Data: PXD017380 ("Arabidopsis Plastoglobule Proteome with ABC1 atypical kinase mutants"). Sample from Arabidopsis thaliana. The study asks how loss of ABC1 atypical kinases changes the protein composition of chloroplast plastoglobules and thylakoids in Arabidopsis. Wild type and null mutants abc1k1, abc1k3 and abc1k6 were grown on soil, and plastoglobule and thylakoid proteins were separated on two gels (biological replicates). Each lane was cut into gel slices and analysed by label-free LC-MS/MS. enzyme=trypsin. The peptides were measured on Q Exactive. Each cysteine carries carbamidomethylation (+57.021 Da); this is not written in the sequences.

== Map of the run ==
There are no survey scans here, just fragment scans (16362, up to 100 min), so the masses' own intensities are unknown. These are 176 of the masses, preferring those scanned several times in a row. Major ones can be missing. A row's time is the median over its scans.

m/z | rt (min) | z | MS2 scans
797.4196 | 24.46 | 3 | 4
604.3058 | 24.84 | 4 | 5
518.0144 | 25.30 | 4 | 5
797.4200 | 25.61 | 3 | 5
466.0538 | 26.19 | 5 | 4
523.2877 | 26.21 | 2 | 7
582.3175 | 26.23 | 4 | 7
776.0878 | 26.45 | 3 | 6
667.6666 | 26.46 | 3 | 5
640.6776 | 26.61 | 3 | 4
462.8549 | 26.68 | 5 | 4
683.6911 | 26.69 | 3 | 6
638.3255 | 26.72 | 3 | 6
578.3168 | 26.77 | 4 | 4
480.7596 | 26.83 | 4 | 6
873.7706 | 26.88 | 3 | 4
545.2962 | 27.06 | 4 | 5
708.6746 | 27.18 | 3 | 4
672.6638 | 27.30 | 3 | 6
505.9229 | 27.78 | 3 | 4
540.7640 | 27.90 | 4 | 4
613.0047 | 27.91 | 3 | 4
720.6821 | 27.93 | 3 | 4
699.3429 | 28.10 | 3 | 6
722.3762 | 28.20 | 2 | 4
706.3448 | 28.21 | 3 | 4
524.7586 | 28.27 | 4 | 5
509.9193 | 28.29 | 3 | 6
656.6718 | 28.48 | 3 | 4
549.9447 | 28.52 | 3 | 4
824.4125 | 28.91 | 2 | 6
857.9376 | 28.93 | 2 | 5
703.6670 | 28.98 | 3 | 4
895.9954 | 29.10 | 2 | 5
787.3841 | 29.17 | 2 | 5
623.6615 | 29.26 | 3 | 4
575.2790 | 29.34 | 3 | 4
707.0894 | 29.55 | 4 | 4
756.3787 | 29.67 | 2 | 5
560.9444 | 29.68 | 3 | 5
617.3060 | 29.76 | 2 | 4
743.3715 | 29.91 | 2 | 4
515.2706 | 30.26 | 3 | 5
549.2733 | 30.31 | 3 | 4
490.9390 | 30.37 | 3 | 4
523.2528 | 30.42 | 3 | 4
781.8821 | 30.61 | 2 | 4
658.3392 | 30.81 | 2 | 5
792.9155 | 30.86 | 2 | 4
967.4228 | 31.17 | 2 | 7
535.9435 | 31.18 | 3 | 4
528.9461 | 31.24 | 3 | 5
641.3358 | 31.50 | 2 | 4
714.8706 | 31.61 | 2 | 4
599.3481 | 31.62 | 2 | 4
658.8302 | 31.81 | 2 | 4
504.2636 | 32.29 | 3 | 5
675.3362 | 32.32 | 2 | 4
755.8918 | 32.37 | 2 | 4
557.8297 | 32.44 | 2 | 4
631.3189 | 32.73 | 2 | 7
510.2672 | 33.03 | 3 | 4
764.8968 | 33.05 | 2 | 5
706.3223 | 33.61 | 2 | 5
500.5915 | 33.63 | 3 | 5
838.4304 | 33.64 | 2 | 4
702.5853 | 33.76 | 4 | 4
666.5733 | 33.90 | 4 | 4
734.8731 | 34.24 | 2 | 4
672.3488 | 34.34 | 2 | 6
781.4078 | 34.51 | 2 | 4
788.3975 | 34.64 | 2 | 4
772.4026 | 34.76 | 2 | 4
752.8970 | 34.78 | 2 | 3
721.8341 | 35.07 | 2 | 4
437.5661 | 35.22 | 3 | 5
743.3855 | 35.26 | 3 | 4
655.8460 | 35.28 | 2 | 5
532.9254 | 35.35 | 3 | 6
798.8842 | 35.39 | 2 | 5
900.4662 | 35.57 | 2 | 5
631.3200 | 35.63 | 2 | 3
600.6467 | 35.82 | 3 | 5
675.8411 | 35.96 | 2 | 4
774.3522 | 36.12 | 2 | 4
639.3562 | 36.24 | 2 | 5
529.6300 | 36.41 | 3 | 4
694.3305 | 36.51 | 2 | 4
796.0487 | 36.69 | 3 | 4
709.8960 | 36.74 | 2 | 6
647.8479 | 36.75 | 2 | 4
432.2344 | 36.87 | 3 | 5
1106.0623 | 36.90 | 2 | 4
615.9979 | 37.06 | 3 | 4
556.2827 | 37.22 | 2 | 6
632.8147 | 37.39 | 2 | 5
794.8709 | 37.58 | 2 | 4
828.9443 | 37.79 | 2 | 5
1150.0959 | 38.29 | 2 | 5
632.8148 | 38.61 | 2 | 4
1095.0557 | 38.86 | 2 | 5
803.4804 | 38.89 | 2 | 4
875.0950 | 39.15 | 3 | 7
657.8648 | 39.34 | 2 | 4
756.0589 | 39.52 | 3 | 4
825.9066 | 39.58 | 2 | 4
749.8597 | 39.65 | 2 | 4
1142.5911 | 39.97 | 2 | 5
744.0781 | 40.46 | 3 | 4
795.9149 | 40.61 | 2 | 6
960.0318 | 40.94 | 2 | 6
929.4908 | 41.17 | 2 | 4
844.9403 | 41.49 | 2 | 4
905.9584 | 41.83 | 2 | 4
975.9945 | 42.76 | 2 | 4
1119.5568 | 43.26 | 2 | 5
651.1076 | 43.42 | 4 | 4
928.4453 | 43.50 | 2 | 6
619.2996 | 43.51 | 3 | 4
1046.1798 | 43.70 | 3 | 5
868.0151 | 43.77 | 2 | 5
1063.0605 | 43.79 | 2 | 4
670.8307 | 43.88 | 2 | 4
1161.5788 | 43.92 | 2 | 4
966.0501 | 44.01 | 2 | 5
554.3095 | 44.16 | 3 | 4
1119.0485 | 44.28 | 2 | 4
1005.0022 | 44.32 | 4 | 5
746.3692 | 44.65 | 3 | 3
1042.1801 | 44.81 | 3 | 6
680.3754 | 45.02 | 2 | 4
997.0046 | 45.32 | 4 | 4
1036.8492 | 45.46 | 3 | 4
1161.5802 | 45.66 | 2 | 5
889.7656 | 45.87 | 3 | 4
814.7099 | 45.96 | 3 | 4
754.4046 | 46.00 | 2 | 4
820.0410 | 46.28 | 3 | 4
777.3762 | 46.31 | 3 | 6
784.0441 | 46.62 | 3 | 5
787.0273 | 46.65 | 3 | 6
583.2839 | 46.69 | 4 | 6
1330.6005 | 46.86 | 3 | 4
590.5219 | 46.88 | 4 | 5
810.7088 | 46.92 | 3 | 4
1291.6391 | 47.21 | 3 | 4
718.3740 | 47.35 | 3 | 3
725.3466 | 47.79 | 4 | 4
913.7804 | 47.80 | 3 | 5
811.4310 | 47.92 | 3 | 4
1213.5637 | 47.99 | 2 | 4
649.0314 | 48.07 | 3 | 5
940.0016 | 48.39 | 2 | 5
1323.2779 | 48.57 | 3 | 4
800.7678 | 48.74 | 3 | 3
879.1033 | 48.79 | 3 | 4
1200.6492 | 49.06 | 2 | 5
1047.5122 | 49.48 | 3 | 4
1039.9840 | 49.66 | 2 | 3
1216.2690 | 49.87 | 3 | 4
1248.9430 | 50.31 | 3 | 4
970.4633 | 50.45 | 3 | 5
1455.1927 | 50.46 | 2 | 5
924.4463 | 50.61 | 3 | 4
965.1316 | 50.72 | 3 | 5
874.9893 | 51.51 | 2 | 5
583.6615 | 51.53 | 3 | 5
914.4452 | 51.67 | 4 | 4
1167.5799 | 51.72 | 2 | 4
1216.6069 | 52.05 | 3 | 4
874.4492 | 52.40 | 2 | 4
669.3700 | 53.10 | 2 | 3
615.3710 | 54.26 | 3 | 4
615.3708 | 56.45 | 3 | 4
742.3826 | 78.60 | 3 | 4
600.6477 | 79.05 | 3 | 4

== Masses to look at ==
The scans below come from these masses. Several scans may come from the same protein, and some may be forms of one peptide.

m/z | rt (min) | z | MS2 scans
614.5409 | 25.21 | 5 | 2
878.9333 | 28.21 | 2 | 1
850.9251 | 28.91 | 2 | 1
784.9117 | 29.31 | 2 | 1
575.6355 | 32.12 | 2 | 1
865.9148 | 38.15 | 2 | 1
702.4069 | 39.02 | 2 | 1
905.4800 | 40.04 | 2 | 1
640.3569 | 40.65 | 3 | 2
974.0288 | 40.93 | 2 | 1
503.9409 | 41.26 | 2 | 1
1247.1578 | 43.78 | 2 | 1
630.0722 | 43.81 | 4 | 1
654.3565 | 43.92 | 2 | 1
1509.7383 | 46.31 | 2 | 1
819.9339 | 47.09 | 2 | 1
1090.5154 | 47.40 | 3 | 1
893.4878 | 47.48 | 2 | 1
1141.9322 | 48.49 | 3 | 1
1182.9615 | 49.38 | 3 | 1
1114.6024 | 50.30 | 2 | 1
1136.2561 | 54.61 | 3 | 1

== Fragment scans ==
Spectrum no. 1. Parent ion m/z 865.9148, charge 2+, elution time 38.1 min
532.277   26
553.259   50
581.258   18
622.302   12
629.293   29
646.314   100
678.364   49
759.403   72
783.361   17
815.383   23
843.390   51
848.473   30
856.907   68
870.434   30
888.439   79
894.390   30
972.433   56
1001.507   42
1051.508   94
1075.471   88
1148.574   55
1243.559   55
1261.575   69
Ion assignments:
ion	m/z
y4+	532.28
y5+	646.31
y6+	759.40
y7+	888.44
y8+	1051.51
b5+	581.26
b7+	843.39
b8+	972.43
y5-NH3+	629.29
y7-H2O+	870.43
a5+	553.26
p-H2O++	856.91
Assignment: VQELSVYEINELDR + an aluminium ion in place of three protons (+23.958 Da) (site open) - tentative, 40%

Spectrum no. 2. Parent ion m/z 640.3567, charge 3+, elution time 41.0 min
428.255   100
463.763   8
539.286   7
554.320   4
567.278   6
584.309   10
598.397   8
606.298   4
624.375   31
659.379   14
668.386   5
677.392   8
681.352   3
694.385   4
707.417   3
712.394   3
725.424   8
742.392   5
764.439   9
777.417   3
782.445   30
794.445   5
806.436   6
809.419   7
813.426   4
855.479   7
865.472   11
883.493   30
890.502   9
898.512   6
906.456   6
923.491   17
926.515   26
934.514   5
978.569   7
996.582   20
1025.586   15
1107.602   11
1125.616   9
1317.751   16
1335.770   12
Ion assignments:
ion	m/z
y4+	428.26
y6+	624.38
y7+	725.42
y8+	782.45
y9+	883.49
y10+	996.58
y11+	1125.62
y13+	1335.77
y13++	668.39
b6+	584.31
b7+	681.35
b8+	794.45
b9+	923.49
y7-H2O+	707.42
y8-H2O+	764.44
y9-H2O+	865.47
y10-H2O+	978.57
y11-H2O+	1107.60
y13-H2O+	1317.75
y13-H2O++	659.38
b6-NH3+	567.28
b8-NH3+	777.42
b9-NH3+	906.46
int(PLELT)	554.32
Assignment: GLANDLPLELTGTPVPPSK - firm, 99%

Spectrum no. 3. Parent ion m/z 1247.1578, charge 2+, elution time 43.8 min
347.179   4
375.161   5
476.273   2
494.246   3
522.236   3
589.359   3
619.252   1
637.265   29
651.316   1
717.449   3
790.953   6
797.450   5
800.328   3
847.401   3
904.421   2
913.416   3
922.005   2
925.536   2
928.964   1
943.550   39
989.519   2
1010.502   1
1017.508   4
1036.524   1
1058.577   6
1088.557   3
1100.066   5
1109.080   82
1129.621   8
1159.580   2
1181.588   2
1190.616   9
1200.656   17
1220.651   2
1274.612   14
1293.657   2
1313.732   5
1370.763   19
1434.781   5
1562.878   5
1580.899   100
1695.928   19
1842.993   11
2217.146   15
Ion assignments:
ion	m/z
y4+	476.27
y5+	589.36
y6+	717.45
y8+	943.55
y9+	1058.58
y10+	1129.62
y11+	1200.66
y12+	1313.73
y13+	1370.76
y15+	1580.90
y15++	790.95
y16+	1695.93
y17+	1842.99
y17++	922.01
y21+	2217.15
y21++	1109.08
y22++	1190.62
b6+	651.32
b8+	913.42
b12+	1293.66
y8-H2O+	925.54
y15-H2O+	1562.88
y21-H2O++	1100.07
int(PGGYF)	522.24
int(PGGYFD)	637.27
Assignment: IYPGGYFDPLGLAADPEKLDTLK - firm, 99%

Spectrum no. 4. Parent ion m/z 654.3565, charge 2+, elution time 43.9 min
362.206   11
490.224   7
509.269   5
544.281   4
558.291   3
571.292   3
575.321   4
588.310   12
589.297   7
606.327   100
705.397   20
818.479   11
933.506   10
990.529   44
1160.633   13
Ion assignments:
ion	m/z
y3+	362.21
y4+	509.27
y5+	606.33
y6+	705.40
y7+	818.48
y8+	933.51
y9+	990.53
y11+	1160.63
y5-H2O+	588.31
y5-NH3+	589.30
Assignment: FGLGDLVPFTNK - firm, 99%

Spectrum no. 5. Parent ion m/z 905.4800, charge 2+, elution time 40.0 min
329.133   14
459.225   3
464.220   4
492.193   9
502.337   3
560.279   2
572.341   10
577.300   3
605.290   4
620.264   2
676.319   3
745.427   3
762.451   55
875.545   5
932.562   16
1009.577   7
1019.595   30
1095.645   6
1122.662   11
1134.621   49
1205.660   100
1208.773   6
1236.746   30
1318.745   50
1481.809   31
Ion assignments:
ion	m/z
y4+	502.34
y6+	762.45
y7+	875.55
y8+	932.56
y9+	1019.60
y10+	1134.62
y11+	1205.66
y12+	1318.75
y13+	1481.81
y6-NH3+	745.43
Assignment: AEQYLADSGIPYTIIR - firm, 99%

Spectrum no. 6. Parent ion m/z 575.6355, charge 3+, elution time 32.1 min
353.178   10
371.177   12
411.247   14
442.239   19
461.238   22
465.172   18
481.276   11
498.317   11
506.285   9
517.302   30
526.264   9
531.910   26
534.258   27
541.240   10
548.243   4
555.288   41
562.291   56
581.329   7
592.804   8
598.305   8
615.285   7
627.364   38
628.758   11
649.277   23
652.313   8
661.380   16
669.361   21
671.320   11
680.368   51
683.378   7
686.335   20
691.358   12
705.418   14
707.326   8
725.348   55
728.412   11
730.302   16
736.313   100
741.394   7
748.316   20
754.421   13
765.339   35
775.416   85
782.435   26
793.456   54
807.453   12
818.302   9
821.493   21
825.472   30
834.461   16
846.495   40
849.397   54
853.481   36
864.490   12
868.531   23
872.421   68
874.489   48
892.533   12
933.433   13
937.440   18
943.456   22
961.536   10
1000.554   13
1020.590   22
Ion assignments:
ion	m/z
y4+	461.24
y5+	562.29
y6+	725.35
y7+	872.42
y8+	943.46
b7+	669.36
b9+	853.48
b10+	1000.55
y10-H2O++	555.29
Assignment: VKPGESALAFYTAENK - good, 90%
Further peaks fit a co-eluting peptide: EKYETNPALYGELAK, charge 3, m/z 575.96; its peaks: y5+ 517.30, y6+ 680.37, y8+ 864.49, b8+ 933.43, y9+ 961.54

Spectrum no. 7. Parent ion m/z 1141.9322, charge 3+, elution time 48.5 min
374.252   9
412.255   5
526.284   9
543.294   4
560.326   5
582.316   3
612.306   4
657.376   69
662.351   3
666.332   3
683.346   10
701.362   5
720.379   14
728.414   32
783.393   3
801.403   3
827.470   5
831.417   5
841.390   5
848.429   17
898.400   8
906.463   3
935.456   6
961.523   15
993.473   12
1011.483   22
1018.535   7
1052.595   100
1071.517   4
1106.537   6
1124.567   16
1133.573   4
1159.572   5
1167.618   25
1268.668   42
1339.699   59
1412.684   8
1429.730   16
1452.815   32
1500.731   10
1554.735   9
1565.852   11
Ion assignments:
ion	m/z
y4+	560.33
y5+	657.38
y6+	728.41
y7+	827.47
y9+	1052.60
y10+	1167.62
y11+	1268.67
y12+	1339.70
y14+	1565.85
b4+	412.26
b5+	543.29
b7+	701.36
b8+	848.43
b9+	961.52
b10+	1018.54
b14+	1429.73
b15+	1500.73
b6-H2O+	612.31
b7-H2O+	683.35
b8-NH3+	831.42
b14-NH3+	1412.68
Assignment: QLAVMSAFLGPDQAATEQLLATDPQVAPWVQK - firm, 99%

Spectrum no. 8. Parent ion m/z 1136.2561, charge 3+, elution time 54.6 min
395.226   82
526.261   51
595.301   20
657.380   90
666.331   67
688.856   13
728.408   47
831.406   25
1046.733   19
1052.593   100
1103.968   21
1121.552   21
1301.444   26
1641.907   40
Against scan 7, this peptide measures about 17.03 Da lighter. The peaks in common include that scan's y5+, y6+ and y9+. Moved by the same mass: scan 7's b4+ to 395.23, b5+ to 526.26, b8+ to 831.41.
Ion assignments:
ion	m/z
y5+	657.38
y6+	728.41
y9+	1052.59
b4+	395.23
b5+	526.26
b8+	831.41
b6-H2O+	595.30
b7-H2O+	666.33
Assignment: [-17.0265]-QLAVMSAFLGPDQAATEQLLATDPQVAPWVQK - tentative, 60%

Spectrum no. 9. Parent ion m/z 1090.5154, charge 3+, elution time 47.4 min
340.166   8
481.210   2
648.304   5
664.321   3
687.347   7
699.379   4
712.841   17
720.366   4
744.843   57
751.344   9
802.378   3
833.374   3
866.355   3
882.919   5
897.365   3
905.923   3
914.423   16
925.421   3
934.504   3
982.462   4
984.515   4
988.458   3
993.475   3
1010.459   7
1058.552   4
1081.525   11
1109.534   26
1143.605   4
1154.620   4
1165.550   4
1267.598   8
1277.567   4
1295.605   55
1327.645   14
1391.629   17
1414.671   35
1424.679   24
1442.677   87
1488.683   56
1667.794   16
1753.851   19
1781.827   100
Ion assignments:
ion	m/z
y7+	751.34
y8+	866.36
y10+	1165.55
y12+	1391.63
y13+	1488.68
y13++	744.84
y17++	914.42
b8+	897.37
b9+	1010.46
b10+	1109.53
b11+	1295.61
b11++	648.30
b12+	1442.68
b15+	1667.79
b16+	1781.83
b18++	988.46
y7-CH4SO+	687.35
y17-NH3++	905.92
b12-H2O+	1424.68
b12-H2O++	712.84
b16-NH3++	882.92
a9+	982.46
a10+	1081.53
a12+	1414.67
Assignment: [-17.0265]-QVQDDGDRLVWFPGANPPEWLDGSM[+15.9949]IGDR - good, 90%

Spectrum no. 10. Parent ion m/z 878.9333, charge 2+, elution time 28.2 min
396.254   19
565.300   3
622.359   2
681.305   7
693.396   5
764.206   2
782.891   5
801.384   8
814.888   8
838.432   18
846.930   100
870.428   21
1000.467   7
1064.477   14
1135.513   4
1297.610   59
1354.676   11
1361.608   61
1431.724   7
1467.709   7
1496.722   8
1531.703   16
Ion assignments:
ion	m/z
y9+	1064.48
y10+	1135.51
y12+	1361.61
y12++	681.31
y14+	1531.70
y15++	814.89
b6+	622.36
b7+	693.40
y12-CH4SO+	1297.61
y14-CH4SO+	1467.71
y15-CH4SO++	782.89
b14-CH4SO+	1431.72
p-CH4SO++	846.93
p-NH3++	870.43
int(PGLPEA)	565.30
Assignment: KPGLPEAPTNM[+15.9949]LDDSR - good, 90%

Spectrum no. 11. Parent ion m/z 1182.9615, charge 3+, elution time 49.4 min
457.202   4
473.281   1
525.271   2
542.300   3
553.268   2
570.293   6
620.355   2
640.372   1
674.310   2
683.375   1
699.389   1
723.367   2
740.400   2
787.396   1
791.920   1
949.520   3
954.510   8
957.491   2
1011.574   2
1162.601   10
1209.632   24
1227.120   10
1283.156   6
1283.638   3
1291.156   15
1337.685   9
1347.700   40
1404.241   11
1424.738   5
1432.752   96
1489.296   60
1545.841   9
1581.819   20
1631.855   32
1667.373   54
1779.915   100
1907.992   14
Ion assignments:
ion	m/z
y4+	473.28
y5+	620.36
y8+	949.52
y10+	1209.63
y11+	1337.69
y13+	1581.82
y15+	1779.92
y16+	1907.99
y16++	954.51
y20++	1162.60
y21++	1227.12
y22++	1291.16
y23++	1347.70
y24++	1404.24
y25++	1432.75
y26++	1489.30
y27++	1545.84
y29++	1631.86
y30++	1667.37
b5+	457.20
b6+	570.29
b7+	683.38
b8+	740.40
b6-NH3+	553.27
b8-NH3+	723.37
Assignment: NVAGDIIGIIQESSEIKPTPFQPYTEVFGIQR - firm, 99%

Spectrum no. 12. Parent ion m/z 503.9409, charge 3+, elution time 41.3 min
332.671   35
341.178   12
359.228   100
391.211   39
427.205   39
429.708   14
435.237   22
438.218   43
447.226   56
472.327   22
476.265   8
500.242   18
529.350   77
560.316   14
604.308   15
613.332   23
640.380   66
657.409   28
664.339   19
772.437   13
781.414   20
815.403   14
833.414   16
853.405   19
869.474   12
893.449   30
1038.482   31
Ion assignments:
ion	m/z
y4+	472.33
y5+	529.35
y6+	657.41
y8+	893.45
y8++	447.23
y10++	560.32
b8+	853.41
b10+	1038.48
y6-NH3+	640.38
y8-H2O++	438.22
Assignment: SFGVLIPDQGIALR + an aluminium ion in place of three protons (+23.958 Da) (site open) - tentative, 40%

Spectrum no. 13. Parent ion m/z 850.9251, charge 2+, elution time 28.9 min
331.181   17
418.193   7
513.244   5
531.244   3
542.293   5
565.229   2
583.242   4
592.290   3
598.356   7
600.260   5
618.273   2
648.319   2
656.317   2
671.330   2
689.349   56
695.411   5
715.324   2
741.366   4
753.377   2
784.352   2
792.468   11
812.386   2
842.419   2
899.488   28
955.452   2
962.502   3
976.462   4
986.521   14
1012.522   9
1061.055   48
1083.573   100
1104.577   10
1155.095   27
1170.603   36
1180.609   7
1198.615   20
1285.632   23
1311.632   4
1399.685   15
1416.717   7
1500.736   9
Ion assignments: -
Assignment: not identified

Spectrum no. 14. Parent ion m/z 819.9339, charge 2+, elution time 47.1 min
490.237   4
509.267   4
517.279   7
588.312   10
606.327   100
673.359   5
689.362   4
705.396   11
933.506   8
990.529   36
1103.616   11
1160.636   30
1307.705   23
Relative to scan 4, the neutral mass is about 331.15 Da heavier. Recurring here: scan 4's y5+, y6+, y8+, y9+ and y11+.
Ion assignments:
ion	m/z
y5+	606.33
y6+	705.40
y8+	933.51
y9+	990.53
y10+	1103.62
y11+	1160.64
y12+	1307.71
y5-H2O+	588.31
Assignment: SLMFGLGDLVPFTNK - firm, 99%

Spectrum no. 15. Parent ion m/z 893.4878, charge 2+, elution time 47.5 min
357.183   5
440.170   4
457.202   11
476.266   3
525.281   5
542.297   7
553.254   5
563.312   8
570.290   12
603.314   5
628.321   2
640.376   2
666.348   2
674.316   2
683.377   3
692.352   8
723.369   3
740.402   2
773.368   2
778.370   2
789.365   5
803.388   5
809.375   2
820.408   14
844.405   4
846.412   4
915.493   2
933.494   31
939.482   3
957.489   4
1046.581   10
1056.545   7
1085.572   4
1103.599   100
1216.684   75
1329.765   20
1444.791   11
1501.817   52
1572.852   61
Against scan 11, the neutral mass is about 1760.90 Da lighter. Shared peaks include that scan's b5+, b6+, b7+ and b8+.
Ion assignments:
ion	m/z
y4+	476.27
y5+	563.31
y6+	692.35
y7+	820.41
y8+	933.49
y9+	1046.58
y10+	1103.60
y11+	1216.68
y12+	1329.77
y13+	1444.79
y14+	1501.82
y15+	1572.85
b5+	457.20
b6+	570.29
b7+	683.38
b8+	740.40
y7-NH3+	803.39
y8-H2O+	915.49
y10-H2O+	1085.57
b6-NH3+	553.25
b7-NH3+	666.35
b8-NH3+	723.37
a6+	542.30
Assignment: NVAGDIIGIIQESSEIK - firm, 99%

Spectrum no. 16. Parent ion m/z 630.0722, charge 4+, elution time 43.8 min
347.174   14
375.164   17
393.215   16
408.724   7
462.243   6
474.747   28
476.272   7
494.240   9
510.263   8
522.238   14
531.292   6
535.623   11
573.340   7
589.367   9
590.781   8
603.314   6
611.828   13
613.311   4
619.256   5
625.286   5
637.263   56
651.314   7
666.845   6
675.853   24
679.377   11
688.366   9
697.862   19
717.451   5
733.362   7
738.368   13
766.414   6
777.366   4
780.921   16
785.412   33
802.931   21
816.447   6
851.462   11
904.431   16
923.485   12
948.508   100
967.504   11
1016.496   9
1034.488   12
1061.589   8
Ion assignments:
ion	m/z
y4+	476.27
y6+	717.45
y8+	967.50
y13++	697.86
y15++	802.93
y15+++	535.62
b6+	651.31
Assignment: IYPGGYFDPLGLAADPEKLDTLK with an aluminium ion in place of three protons (+23.958 Da) (unlocalised) - tentative, 40%

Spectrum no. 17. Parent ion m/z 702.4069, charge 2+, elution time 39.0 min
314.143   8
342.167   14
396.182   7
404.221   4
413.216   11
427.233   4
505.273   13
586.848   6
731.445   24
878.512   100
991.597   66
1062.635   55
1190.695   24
Ion assignments:
ion	m/z
y5+	505.27
y7+	731.45
y8+	878.51
y9+	991.60
y10+	1062.64
y11+	1190.70
b4+	413.22
y11-H2O++	586.85
int(NQAI)	427.23
Assignment: VNQAIFLLTTGAR - tentative, 50% / VNQAIFLITTGAR - tentative, 50%

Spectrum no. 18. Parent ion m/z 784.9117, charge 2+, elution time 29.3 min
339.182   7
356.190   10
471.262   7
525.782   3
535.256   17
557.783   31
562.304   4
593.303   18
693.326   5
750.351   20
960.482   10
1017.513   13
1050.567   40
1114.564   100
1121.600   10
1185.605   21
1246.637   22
Ion assignments:
ion	m/z
y5+	535.26
y7+	693.33
y8+	750.35
y10+	960.48
y11+	1017.51
y12+	1114.56
y12++	557.78
y13+	1185.61
y13++	593.30
y5-CH4SO+	471.26
y12-CH4SO+	1050.57
y12-CH4SO++	525.78
y13-CH4SO+	1121.60
Assignment: VNGIAPGPIGGTPGM[+15.9949]SK - good, 90%

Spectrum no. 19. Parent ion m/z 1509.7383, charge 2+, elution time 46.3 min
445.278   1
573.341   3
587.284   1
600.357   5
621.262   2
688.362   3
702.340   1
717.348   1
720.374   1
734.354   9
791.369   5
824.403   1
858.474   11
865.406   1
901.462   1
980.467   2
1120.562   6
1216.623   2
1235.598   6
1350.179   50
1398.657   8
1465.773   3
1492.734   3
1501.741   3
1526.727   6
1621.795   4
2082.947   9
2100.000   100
Ion assignments:
ion	m/z
y4+	445.28
y5+	573.34
y6+	688.36
y8+	858.47
y10+	1120.56
y11+	1235.60
y12+	1398.66
y13+	1526.73
y18+	2100.00
y24++	1350.18
b6+	621.26
b7+	734.35
b8+	791.37
b12+	1216.62
b14+	1492.73
y14-H2O+	1621.80
y18-NH3+	2082.95
b9-H2O+	901.46
int(PFGLGK)	600.36
Assignment: GFDPFGLGKPAEYLQYDFDGLDQNLAK - firm, 99%

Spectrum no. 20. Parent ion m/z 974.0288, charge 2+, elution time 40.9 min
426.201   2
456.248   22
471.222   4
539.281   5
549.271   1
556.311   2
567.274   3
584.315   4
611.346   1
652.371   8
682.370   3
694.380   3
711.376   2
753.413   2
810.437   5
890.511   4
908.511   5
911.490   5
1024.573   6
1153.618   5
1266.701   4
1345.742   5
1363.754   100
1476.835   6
Relative to scan 2, this peptide measures about 27.99 Da heavier. Moved by the same mass: scan 2's y4+ to 456.25, y6+ to 652.37, y7+ to 753.41, y8+ to 810.44, y9+ to 911.49.
Ion assignments:
ion	m/z
y4+	456.25
y6+	652.37
y7+	753.41
y8+	810.44
y9+	911.49
y10+	1024.57
y11+	1153.62
y12+	1266.70
y13+	1363.75
y14+	1476.84
b5+	471.22
y13-H2O+	1345.74
b6-NH3+	567.27
int(PLELTG)	611.35
Assignment: GLANDLPLELTGTPVPPS[+27.9949]K - good, 85%

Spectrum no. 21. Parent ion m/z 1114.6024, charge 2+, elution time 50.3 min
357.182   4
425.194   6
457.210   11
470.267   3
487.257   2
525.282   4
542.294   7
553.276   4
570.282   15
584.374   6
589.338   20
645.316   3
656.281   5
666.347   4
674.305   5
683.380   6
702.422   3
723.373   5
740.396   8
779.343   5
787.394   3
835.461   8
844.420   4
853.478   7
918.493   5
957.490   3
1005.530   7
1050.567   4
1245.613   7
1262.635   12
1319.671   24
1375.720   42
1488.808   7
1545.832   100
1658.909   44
Relative to scan 15, this peptide measures about 442.23 Da heavier. The peaks in common include that scan's b5+, b6+, b7+ and b8+. Moved by the same mass: scan 15's y4+ to 918.49 (y8+ here), y5+ to 1005.53 (y9+ here), y7+ to 1262.64 (y11+ here), y8+ to 1375.72 (y12+ here), y9+ to 1488.81 (y13+ here).
Ion assignments:
ion	m/z
y5+	589.34
y6+	702.42
y8+	918.49
y9+	1005.53
y11+	1262.64
y12+	1375.72
y13+	1488.81
y14+	1545.83
y15+	1658.91
b5+	457.21
b6+	570.28
b7+	683.38
b8+	740.40
b9+	853.48
y11-NH3+	1245.61
b6-NH3+	553.28
b7-NH3+	666.35
b8-NH3+	723.37
b9-H2O+	835.46
a6+	542.29
int(AGDI)	357.18
Assignment: NVAGDIIGIIQESSEIKPTPF - firm, 99%

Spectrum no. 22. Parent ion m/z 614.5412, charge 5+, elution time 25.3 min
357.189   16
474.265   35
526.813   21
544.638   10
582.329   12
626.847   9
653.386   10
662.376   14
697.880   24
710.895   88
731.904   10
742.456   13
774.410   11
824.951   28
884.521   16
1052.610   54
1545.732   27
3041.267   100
Ion assignments:
ion	m/z
b10++	582.33
b13++	710.90
b13+++	474.27
b15++	824.95
Assignment: SRPVM[+15.9949]IHRAVLGSVERMFAILLEHYK - tentative, 60%

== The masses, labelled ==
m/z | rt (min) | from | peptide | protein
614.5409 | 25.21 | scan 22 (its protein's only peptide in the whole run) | SRPVM[+15.9949]IHRAVLGSVERMFAILLEHYK (uncertain) | THRRS, if the peptide is right (rests on one peptide)
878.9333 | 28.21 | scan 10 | KPGLPEAPTNM[+15.9949]LDDSR | Transmembrane protein (A0A178VDT3)
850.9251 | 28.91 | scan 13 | unlabelled | -
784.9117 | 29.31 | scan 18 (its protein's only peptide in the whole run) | VNGIAPGPIGGTPGM[+15.9949]SK | At3g12800 (rests on one peptide)
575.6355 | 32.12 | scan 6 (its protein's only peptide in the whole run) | VKPGESALAFYTAENK | COX11 (rests on one peptide)
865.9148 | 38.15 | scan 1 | VQELSVYEINELDR + an aluminium ion in place of three protons (+23.958 Da) (site open) (only a guess) | AOC2, if the peptide is right
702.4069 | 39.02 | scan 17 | VNQAIFLLTTGAR (I or L uncertain) | RPS5A (or a close relative)
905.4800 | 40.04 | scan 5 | AEQYLADSGIPYTIIR | At2g37660
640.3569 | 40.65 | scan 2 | GLANDLPLELTGTPVPPSK | AOC2
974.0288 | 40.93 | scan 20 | GLANDLPLELTGTPVPPS[+27.9949]K | AOC2
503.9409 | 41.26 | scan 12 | SFGVLIPDQGIALR with an aluminium ion in place of three protons (+23.958 Da) (unlocalised) (only a guess) | At5g06290, if the peptide is right
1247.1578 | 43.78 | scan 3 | IYPGGYFDPLGLAADPEKLDTLK | LHCB4.3
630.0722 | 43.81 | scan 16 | IYPGGYFDPLGLAADPEKLDTLK, carrying an aluminium ion in place of three protons (+23.958 Da) at an undetermined site (only a guess) | LHCB4.3, if the peptide is right
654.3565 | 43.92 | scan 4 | FGLGDLVPFTNK | AOC2 (or a close relative)
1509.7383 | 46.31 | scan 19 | GFDPFGLGKPAEYLQYDFDGLDQNLAK | LHCB4.3
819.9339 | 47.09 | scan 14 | SLMFGLGDLVPFTNK | AOC2
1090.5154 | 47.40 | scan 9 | [-17.0265]-QVQDDGDRLVWFPGANPPEWLDGSM[+15.9949]IGDR | LHCB4.3
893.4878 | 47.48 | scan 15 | NVAGDIIGIIQESSEIK | LHCB4.3
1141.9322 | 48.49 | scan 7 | QLAVMSAFLGPDQAATEQLLATDPQVAPWVQK | TL29
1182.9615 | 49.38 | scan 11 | NVAGDIIGIIQESSEIKPTPFQPYTEVFGIQR | LHCB4.3
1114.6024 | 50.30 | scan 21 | NVAGDIIGIIQESSEIKPTPF | LHCB4.3
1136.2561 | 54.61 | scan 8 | [-17.0265]-QLAVMSAFLGPDQAATEQLLATDPQVAPWVQK (uncertain) | TL29, if the peptide is right

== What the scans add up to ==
- Scans 2, 4, 14 and 20: 3 peptides of Allene oxide cyclase 2, chloroplastic (AOC2, Q9LS02). These scans cover residues 105-119 and 213-231 of its 253 residues. 1 of the peptides could also come from a close relative. Scan 1 may belong here too.
- Scans 3, 9, 11, 15, 19 and 21: 6 peptides of Chlorophyll a-b binding protein CP29.3, chloroplastic (LHCB4.3, Q9S7W1). These scans cover residues 49-136 and 217-239 of its 276 residues. Scan 16 may belong here too.